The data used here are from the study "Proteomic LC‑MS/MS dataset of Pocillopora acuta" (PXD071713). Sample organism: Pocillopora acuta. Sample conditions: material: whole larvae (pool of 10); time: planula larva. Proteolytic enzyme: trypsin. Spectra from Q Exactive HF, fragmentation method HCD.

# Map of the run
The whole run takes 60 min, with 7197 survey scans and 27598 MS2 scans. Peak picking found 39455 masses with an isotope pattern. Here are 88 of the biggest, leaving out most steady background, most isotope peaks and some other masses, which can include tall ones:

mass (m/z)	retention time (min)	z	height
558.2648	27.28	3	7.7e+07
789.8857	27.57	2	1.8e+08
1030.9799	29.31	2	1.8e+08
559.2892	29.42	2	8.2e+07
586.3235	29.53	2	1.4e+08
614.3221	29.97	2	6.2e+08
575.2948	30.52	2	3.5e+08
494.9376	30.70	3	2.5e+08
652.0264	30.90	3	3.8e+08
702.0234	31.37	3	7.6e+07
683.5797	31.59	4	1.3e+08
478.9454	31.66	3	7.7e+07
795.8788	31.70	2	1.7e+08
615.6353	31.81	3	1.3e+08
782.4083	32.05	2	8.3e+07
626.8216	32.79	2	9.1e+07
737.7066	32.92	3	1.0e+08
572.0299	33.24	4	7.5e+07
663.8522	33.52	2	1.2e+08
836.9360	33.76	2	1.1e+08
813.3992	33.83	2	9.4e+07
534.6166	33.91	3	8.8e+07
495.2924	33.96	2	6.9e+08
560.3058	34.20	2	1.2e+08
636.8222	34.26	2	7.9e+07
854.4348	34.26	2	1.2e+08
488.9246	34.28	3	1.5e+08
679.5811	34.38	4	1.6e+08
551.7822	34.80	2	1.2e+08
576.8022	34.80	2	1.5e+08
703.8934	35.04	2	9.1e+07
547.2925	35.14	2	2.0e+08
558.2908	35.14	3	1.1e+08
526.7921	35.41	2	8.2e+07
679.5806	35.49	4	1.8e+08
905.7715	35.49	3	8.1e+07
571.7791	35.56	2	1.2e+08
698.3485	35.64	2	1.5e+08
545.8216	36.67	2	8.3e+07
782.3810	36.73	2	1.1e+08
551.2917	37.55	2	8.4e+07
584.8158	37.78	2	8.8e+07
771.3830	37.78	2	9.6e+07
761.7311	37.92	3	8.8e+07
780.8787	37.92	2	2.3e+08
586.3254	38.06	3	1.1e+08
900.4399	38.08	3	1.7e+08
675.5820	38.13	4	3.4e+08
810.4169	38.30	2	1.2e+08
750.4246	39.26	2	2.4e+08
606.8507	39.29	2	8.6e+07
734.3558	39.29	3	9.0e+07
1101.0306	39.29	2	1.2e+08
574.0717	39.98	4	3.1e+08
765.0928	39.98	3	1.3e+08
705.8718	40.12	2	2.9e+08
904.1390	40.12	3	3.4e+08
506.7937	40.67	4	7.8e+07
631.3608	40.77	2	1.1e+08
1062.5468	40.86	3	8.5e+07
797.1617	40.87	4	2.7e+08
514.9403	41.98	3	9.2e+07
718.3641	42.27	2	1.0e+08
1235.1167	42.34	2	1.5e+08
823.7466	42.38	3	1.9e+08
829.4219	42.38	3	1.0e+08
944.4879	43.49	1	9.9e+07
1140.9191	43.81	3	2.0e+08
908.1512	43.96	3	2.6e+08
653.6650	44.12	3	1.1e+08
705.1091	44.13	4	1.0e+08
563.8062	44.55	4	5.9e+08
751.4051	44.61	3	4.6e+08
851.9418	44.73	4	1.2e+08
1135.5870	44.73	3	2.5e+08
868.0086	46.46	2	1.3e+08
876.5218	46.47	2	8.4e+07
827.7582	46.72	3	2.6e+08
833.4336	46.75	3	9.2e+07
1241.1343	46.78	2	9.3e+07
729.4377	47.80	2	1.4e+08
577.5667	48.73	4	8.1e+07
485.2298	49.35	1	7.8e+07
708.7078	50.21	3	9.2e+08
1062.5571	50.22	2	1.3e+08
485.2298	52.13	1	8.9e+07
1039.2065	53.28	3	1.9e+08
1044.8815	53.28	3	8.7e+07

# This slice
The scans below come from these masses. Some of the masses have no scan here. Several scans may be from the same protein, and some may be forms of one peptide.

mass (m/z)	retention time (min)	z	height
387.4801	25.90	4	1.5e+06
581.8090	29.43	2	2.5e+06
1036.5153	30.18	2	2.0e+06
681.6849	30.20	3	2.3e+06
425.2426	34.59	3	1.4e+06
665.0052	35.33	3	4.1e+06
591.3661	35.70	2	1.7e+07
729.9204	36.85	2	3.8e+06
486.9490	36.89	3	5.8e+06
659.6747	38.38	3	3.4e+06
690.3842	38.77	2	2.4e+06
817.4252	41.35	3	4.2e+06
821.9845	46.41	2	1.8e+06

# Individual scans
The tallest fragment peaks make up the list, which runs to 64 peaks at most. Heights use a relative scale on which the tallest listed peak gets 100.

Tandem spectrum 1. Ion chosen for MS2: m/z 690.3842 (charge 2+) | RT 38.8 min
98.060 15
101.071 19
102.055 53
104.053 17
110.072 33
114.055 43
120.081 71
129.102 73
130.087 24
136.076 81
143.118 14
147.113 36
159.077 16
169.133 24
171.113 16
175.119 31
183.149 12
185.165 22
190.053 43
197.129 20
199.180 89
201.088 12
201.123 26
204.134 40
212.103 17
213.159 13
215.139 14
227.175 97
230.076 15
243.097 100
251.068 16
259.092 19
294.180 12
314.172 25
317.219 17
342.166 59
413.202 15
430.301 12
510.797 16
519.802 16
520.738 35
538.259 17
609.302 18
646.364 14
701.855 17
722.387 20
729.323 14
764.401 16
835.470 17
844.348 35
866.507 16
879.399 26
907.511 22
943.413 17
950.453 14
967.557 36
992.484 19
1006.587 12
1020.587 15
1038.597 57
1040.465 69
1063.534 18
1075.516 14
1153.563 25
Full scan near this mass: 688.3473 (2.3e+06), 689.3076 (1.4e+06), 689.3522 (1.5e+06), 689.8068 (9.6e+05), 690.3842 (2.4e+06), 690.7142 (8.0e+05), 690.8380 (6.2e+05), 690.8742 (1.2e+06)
Labelled peaks:
- E immonium, 102.06
- H immonium, 110.07
- b1, 114.06
- y1-H2O, 129.10
- y1-NH3, 130.09
- y1, 147.11
- y2, 204.13
- b2, 243.10
- a3, 314.17
- y3, 317.22
- b3, 342.17
- b4, 413.20
- y4, 430.30
- y10-H2O++, 510.80
- y10++, 519.80
- y8, 866.51
- b9, 950.45
- y9, 967.56
- y10-H2O, 1020.59
- y10, 1038.60
- b10, 1063.53
Candidates, best first:
1. (ac)-AEVATDAHLLLGK - very likely
From: C-1-tetrahydrofolate synthase, cytoplasmic (PMEA_00015799, A0AAU9X235, Pocillopora meandrina)

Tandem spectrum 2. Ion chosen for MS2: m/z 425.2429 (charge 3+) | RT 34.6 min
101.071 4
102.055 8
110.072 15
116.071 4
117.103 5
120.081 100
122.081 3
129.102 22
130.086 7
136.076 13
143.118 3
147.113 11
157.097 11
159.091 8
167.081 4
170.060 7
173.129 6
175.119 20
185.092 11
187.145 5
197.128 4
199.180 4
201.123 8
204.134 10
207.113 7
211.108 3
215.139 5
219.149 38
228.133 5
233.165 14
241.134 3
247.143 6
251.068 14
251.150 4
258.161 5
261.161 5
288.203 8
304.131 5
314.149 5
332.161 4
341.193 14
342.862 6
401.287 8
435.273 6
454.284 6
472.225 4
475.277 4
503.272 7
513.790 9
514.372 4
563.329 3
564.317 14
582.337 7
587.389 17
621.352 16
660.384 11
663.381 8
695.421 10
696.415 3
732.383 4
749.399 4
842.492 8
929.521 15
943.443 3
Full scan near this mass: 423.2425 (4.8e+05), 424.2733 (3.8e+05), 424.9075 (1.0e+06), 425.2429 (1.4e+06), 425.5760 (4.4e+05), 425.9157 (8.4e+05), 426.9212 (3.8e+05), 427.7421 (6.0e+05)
Labelled peaks:
- Q immonium, 101.07
- H immonium, 110.07
- F immonium, 120.08
- y1-H2O, 129.10
- y1-NH3, 130.09
- y1, 147.11
- int. PS-CO, 157.10
- int. PS-H2O, 167.08
- int. PS, 185.09
- y2, 204.13
- a2, 219.15
- int. FL-CO, 233.17
- b2, 247.14
- int. LH, 251.15
- int. FL, 261.16
- int. FPS-H2O, 314.15
- int. FPS, 332.16
- y3, 341.19
- y9+++, 342.86
- y9++, 513.79
- y5, 582.34
- y6, 695.42
- y7, 842.49
- y8, 929.52
Candidates, best first:
1. VFPSFLQLHGK isolated at M+1 - near certain
From: FACT complex subunit SSRP1 (pdam_00010506, A0A3M6V1C3, Pocillopora damicornis)

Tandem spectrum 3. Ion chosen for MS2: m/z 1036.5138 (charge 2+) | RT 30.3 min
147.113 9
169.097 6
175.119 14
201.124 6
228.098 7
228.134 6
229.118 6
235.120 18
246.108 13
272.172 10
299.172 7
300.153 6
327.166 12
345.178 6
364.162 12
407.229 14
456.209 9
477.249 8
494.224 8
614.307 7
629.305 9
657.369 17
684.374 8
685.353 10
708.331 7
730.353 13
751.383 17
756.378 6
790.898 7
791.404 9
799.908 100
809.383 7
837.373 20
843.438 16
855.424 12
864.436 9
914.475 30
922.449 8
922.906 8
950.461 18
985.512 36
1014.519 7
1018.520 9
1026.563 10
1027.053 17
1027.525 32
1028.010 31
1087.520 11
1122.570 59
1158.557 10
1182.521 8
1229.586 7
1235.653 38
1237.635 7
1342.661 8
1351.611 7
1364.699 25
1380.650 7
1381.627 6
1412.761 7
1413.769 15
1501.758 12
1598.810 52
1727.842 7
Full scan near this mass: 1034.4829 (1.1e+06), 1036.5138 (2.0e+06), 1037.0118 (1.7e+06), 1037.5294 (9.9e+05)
Labelled peaks:
- y1, 175.12
- int. TV, 201.12
- b3-H2O, 228.10
- int. VE, 229.12
- int. PH, 235.12
- b3, 246.11
- b4-H2O, 327.17
- b4, 345.18
- int. EPH, 364.16
- b5-H2O, 456.21
- int. PHEL, 477.25
- int. PHELH, 614.31
- y5, 629.31
- b7, 708.33
- y6, 730.35
- y13++, 751.38
- y14-H2O++, 790.90
- y14-H2O++ isotope, 791.40
- y14++, 799.91
- a8, 809.38
- b8, 837.37
- y7, 843.44
- y15-H2O++, 855.42
- y15++, 864.44
- y8, 914.48
- b9, 950.46
- y9, 985.51
- p-NH3++, 1028.01
- b10, 1087.52
- y10, 1122.57
- b11, 1158.56
- b12, 1229.59
- y11, 1235.65
- y12, 1364.70
- y13, 1501.76
- y14, 1598.81
- y15, 1727.84
Candidates, best first:
1. SGTVEPHELHAALTSFGYR - near certain
From: EF-hand domain-containing protein (pdam_00013540, A0A3M6TD78, Pocillopora damicornis)

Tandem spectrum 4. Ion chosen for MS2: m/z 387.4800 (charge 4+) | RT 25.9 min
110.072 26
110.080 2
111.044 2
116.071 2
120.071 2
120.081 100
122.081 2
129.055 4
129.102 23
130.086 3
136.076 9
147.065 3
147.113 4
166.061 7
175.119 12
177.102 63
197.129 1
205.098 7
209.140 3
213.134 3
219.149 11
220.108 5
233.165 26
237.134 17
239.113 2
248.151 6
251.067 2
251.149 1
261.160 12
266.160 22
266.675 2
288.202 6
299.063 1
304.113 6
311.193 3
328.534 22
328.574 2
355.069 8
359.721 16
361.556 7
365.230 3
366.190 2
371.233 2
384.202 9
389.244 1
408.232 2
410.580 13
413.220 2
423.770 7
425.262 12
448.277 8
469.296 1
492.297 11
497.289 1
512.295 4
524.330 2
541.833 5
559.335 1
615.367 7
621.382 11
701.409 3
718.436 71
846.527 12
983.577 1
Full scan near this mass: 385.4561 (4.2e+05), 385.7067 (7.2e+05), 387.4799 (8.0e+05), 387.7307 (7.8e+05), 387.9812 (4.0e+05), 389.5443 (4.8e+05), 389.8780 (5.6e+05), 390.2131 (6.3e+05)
Labelled peaks:
- H immonium, 110.07
- F immonium, 120.08
- y1, 175.12
- a2, 177.10
- int. PV, 197.13
- b2, 205.10
- int. VH-CO, 209.14
- y3++, 213.13
- int. FI-CO, 233.17
- int. VH, 237.13
- int. HI, 251.15
- int. FI, 261.16
- int. HK, 266.16
- y2, 288.20
- y5++, 311.19
- y8+++, 328.53
- y6++, 359.72
- y9+++, 361.56
- int. VHK, 365.23
- int. FVH, 384.20
- y3-NH3, 408.23
- y10+++, 410.58
- y7++, 423.77
- y3, 425.26
- y11+++, 448.28
- y8++, 492.30
- int. IFVH, 497.29
- b9++, 512.30
- y4, 524.33
- y9++, 541.83
- y10++, 615.37
- y5, 621.38
- y6-NH3, 701.41
- y6, 718.44
- y7, 846.53
- y8, 983.58
Candidates, best first:
1. GFIFVHKPPVHIR - near certain
From: FACT complex subunit SSRP1 (pdam_00010506, A0A3M6V1C3, Pocillopora damicornis)

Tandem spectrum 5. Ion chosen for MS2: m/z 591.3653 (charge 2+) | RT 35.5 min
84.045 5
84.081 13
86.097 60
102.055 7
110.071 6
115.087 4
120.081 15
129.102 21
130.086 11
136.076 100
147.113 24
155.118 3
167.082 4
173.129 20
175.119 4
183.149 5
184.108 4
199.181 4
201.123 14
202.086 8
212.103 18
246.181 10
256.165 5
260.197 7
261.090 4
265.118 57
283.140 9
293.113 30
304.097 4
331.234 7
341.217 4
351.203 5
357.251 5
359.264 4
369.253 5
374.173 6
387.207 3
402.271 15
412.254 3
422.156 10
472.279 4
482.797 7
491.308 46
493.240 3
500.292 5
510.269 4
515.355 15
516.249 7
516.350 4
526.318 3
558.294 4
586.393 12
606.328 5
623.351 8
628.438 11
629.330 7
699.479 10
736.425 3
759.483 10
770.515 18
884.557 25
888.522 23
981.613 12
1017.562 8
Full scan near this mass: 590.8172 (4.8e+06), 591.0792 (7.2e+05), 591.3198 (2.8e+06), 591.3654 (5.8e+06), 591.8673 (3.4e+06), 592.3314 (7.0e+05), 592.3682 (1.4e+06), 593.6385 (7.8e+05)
Labelled peaks:
- K-NH3 immonium, 84.08
- L/I immonium, 86.10
- y1-H2O, 129.10
- y1-NH3, 130.09
- y1, 147.11
- a2, 173.13
- b2, 201.12
- y2, 246.18
- int. PNA, 283.14
- int. LNI, 341.22
- y3, 359.26
- int. ALNI, 412.25
- y9-NH3++, 482.80
- y9++, 491.31
- int. PNALN, 510.27
- y5, 586.39
- int. PNALNI, 623.35
- y6, 699.48
- y7, 770.52
- y8, 884.56
- y9, 981.61
Candidates, best first:
1. LSPNALNIIVK - near certain
From: EF-hand domain-containing protein (pdam_00013540, A0A3M6TD78, Pocillopora damicornis)
Another precursor seems to contribute: YEEMIIAAIK (2+), giving y2 260.20, b2 293.11, y3 331.23, y4 402.27, b3 422.16, y5 515.36, y6 628.44, y7 759.48, y8 888.52, y9 1017.56

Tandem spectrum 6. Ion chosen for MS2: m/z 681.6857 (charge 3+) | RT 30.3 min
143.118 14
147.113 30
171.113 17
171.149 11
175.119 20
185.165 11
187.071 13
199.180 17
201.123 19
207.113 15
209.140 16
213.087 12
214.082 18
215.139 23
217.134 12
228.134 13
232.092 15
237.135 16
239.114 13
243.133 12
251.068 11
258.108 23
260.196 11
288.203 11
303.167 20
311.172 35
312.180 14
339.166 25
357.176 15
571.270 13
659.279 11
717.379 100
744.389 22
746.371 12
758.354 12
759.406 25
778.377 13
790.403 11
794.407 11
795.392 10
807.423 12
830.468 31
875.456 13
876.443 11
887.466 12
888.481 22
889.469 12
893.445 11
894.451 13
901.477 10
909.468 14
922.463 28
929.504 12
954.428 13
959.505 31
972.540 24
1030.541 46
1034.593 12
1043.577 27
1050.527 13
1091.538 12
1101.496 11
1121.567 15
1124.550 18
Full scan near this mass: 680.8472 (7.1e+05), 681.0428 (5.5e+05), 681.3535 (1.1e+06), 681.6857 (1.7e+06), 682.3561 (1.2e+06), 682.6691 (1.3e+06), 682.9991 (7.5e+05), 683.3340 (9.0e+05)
Labelled peaks:
- y1, 147.11
- b2, 187.07
- int. GAV, 228.13
- b3, 258.11
- b4-H2O, 339.17
- b4, 357.18
- int. PDETK, 571.27
- y6, 717.38
- y14++, 794.41
- y7, 830.47
- y9, 1043.58
Candidates, best first:
1. EGAVVVDC(cam)GINVIPDETKK - very likely
From: C-1-tetrahydrofolate synthase, cytoplasmic (PMEA_00015799, A0AAU9X235, Pocillopora meandrina)

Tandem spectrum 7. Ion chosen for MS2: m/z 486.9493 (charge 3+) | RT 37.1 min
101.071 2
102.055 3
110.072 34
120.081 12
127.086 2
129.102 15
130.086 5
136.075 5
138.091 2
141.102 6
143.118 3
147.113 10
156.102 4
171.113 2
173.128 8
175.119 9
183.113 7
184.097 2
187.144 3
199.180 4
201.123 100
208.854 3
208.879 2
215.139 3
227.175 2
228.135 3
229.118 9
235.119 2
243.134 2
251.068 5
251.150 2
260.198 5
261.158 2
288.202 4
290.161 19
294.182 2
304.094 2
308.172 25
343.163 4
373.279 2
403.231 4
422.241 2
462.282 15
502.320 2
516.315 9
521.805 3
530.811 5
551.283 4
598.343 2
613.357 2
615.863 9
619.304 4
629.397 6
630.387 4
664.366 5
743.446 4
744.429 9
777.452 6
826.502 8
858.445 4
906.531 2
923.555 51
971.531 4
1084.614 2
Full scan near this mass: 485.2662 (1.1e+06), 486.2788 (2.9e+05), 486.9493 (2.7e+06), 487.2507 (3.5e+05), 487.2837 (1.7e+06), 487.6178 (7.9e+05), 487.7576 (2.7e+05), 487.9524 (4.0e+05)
Labelled peaks:
- Q immonium, 101.07
- E immonium, 102.06
- H immonium, 110.07
- y1-H2O, 129.10
- y1-NH3, 130.09
- int. LG-CO, 143.12
- y1, 147.11
- int. LG, 171.11
- y3++, 187.14
- int. LL-CO, 199.18
- a2, 201.12
- int. EL-CO, 215.14
- int. LL, 227.18
- int. VQ, 228.14
- b2, 229.12
- int. HP, 235.12
- int. EL, 243.13
- int. LH, 251.15
- y2, 260.20
- int. PPV, 294.18
- int. GLH, 308.17
- y3, 373.28
- int. PPVQ, 422.24
- y8++, 462.28
- y4, 502.32
- y9-H2O++, 521.81
- y9++, 530.81
- int. PPVQE, 551.28
- y5-NH3, 613.36
- y11++, 615.86
- y5, 630.39
- int. PPVQEL, 664.37
- y7, 826.50
- y8-NH3, 906.53
- y8, 923.56
Candidates, best first:
1. DLGLHPPVQELLK - near certain
From: L-tryptophan decarboxylase PsiD-like domain-containing protein (PMEA_00021086, A0AAU9XCW9, Pocillopora meandrina)

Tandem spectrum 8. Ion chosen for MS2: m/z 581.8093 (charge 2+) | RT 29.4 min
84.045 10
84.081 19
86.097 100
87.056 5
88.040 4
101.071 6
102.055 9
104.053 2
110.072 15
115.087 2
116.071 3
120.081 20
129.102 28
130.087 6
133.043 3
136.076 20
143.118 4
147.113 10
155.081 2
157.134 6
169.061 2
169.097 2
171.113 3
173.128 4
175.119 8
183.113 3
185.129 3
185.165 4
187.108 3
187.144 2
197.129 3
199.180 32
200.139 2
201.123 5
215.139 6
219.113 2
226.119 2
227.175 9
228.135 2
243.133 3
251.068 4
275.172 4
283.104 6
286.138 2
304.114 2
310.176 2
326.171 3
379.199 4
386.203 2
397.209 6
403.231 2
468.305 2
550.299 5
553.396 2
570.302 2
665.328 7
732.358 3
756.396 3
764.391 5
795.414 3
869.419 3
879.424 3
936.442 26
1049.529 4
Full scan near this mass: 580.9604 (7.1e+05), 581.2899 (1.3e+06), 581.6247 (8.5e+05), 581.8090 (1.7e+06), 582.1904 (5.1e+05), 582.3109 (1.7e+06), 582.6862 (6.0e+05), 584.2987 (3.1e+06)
Labelled peaks:
- Q-NH3 immonium, 84.05
- K-NH3 immonium, 84.08
- L/I immonium, 86.10
- D immonium, 88.04
- Q immonium, 101.07
- F immonium, 120.08
- y1-H2O, 129.10
- y1-NH3, 130.09
- int. LG-CO, 143.12
- y1, 147.11
- int. LG, 171.11
- a2, 199.18
- y2-H2O, 200.14
- y2-NH3, 201.12
- b2, 227.18
- y3, 275.17
- int. LGD, 286.14
- y4-NH3, 386.20
- y4, 403.23
- y5, 550.30
- y6, 665.33
- y7, 764.39
- y8, 879.42
- y9, 936.44
- y10, 1049.53
Candidates, best first:
1. LLGDVDFQGAK - near certain
From: C-1-tetrahydrofolate synthase, cytoplasmic (PMEA_00015799, A0AAU9X235, Pocillopora meandrina)

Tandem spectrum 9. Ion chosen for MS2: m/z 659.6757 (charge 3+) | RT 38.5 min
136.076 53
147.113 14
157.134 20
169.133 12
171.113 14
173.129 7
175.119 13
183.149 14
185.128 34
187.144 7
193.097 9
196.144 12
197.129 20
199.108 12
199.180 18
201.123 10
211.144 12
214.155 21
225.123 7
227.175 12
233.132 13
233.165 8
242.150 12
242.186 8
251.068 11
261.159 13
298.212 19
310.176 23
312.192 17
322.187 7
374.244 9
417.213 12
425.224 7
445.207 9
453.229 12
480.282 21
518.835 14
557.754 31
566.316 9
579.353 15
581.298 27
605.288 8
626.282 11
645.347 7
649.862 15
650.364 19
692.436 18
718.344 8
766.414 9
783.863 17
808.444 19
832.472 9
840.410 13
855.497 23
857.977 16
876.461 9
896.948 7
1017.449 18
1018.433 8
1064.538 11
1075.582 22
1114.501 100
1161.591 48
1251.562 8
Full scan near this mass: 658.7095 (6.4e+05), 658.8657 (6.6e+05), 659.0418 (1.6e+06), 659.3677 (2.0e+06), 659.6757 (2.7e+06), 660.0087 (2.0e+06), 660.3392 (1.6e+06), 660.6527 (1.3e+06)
Labelled peaks:
- a2, 157.13
- y1, 175.12
- b2, 185.13
- b3, 298.21
- int. ALH, 322.19
- int. MALH, 453.23
- y10++, 557.75
- y5, 605.29
- y11++, 626.28
- y13++, 718.34
- y14++, 783.86
- y15++, 840.41
- y16++, 896.95
- y9, 1017.45
- y10, 1114.50
- y11, 1251.56
Candidates, best first:
1. LALLMALHPPAEDEETAR - near certain
From: L-tryptophan decarboxylase PsiD-like domain-containing protein (PMEA_00021086, A0AAU9XCW9, Pocillopora meandrina)

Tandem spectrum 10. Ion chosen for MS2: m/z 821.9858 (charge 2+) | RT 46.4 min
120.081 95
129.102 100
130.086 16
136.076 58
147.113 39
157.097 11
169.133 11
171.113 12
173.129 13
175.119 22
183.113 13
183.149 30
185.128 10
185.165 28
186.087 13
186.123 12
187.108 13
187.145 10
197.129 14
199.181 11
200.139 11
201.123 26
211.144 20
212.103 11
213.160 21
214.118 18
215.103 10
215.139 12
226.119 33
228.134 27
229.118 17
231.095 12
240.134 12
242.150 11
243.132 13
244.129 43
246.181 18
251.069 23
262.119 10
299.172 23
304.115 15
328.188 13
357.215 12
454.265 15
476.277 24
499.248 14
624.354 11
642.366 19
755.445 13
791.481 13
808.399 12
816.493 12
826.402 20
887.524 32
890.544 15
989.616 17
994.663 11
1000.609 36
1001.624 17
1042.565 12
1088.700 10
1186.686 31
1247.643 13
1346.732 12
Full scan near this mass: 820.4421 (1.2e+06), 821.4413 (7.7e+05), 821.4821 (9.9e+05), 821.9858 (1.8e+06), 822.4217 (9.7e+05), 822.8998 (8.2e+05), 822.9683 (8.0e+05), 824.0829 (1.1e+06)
Labelled peaks:
- y1-H2O, 129.10
- y1-NH3, 130.09
- y1, 147.11
- a2, 185.17
- b2, 213.16
- y2, 246.18
- int. LAN, 299.17
- b3, 328.19
- y3-H2O, 357.22
- y4, 476.28
- b5-H2O, 624.35
- b5, 642.37
- b6, 755.45
- y7, 816.49
- y8, 887.52
- y9, 1000.61
- y10, 1186.69
Candidates, best first:
1. VLDKWLANLITEVK isolated at M+1 - likely
2. VIDKWLANLITEVK isolated at M+1 - long shot
From: L-tryptophan decarboxylase PsiD-like domain-containing protein (PMEA_00021086, A0AAU9XCW9, Pocillopora meandrina)

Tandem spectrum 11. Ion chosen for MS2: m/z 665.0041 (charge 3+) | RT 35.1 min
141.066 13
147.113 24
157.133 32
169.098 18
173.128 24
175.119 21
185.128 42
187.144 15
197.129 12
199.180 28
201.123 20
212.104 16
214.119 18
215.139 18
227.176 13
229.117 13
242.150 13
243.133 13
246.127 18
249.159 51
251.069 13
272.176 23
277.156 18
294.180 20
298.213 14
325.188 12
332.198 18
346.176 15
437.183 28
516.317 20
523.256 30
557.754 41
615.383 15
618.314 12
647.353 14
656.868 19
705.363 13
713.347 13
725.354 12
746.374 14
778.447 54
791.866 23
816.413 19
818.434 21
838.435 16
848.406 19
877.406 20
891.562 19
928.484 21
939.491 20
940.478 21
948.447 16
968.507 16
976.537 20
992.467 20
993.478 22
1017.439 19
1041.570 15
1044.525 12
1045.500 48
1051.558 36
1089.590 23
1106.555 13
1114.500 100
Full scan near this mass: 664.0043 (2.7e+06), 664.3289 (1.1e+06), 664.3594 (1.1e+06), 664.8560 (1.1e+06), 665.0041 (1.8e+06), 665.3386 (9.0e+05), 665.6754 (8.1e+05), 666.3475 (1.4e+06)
Against scan 9, this peptide measures about 15.99 Da heavier. Shared peaks include scan 9's b2, b3, y1, y9, y10 and y10++. Moved by the same mass, divided by the ion's charge: that scan's y14++ to 791.87, y15++ to 848.41.
Labelled peaks:
- a2, 157.13
- y1, 175.12
- b2, 185.13
- b3, 298.21
- y10++, 557.75
- y14++, 791.87
- y15++, 848.41
- y17++, 940.48
- y9, 1017.44
- y10, 1114.50
Candidates, best first:
1. LALLM(ox)ALHPPAEDEETAR - very likely
From: L-tryptophan decarboxylase PsiD-like domain-containing protein (PMEA_00021086, A0AAU9XCW9, Pocillopora meandrina)
Another precursor seems to contribute: LYC(cam)IYVAIGQK (2+), giving y1 147.11, b2 277.16, b3 437.18, y5 516.32, y6 615.38, y7 778.45, y9 1051.56

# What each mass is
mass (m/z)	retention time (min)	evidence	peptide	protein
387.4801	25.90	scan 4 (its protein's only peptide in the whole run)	GFIFVHKPPVHIR	FACT complex subunit SSRP1 (A0A3M6V1C3) (rests on one peptide)
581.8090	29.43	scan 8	LLGDVDFQGAK	C-1-tetrahydrofolate synthase, cytoplasmic (A0AAU9X235)
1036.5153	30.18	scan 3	SGTVEPHELHAALTSFGYR	EF-hand domain-containing protein (A0A3M6TD78)
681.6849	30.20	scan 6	EGAVVVDC(cam)GINVIPDETKK	C-1-tetrahydrofolate synthase, cytoplasmic (A0AAU9X235)
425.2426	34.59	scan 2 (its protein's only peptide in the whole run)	VFPSFLQLHGK isolated at M+1	FACT complex subunit SSRP1 (A0A3M6V1C3) (rests on one peptide)
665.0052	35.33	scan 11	LALLM(ox)ALHPPAEDEETAR	L-tryptophan decarboxylase PsiD-like domain-containing protein (A0AAU9XCW9)
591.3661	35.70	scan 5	LSPNALNIIVK	EF-hand domain-containing protein (A0A3M6TD78)
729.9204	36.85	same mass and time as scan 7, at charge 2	DLGLHPPVQELLK	L-tryptophan decarboxylase PsiD-like domain-containing protein (A0AAU9XCW9)
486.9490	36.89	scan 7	DLGLHPPVQELLK	L-tryptophan decarboxylase PsiD-like domain-containing protein (A0AAU9XCW9)
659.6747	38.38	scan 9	LALLMALHPPAEDEETAR	L-tryptophan decarboxylase PsiD-like domain-containing protein (A0AAU9XCW9)
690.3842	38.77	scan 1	(ac)-AEVATDAHLLLGK	C-1-tetrahydrofolate synthase, cytoplasmic (A0AAU9X235)
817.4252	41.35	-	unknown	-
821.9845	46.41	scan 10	VLDKWLANLITEVK isolated at M+1 (I or L uncertain)	L-tryptophan decarboxylase PsiD-like domain-containing protein (A0AAU9XCW9)

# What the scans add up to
- Scans 1, 6 and 8: 3 peptides of C-1-tetrahydrofolate synthase, cytoplasmic (PMEA_00015799, A0AAU9X235, Pocillopora meandrina). These scans cover residues 2-14, 233-251 and 256-266 of its 939 residues.
- Scans 2 and 4: 2 peptides of FACT complex subunit SSRP1 (pdam_00010506, A0A3M6V1C3, Pocillopora damicornis). These scans cover residues 283-293 and 387-399 of its 684 residues.
- Scans 3 and 5: 2 peptides of EF-hand domain-containing protein (pdam_00013540, A0A3M6TD78, Pocillopora damicornis). These scans cover residues 157-186 of its 248 residues.
- Scans 7, 9, 10 and 11: 3 peptides of L-tryptophan decarboxylase PsiD-like domain-containing protein (PMEA_00021086, A0AAU9XCW9, Pocillopora meandrina). These scans cover residues 54-67, 74-91 and 105-117 of its 484 residues.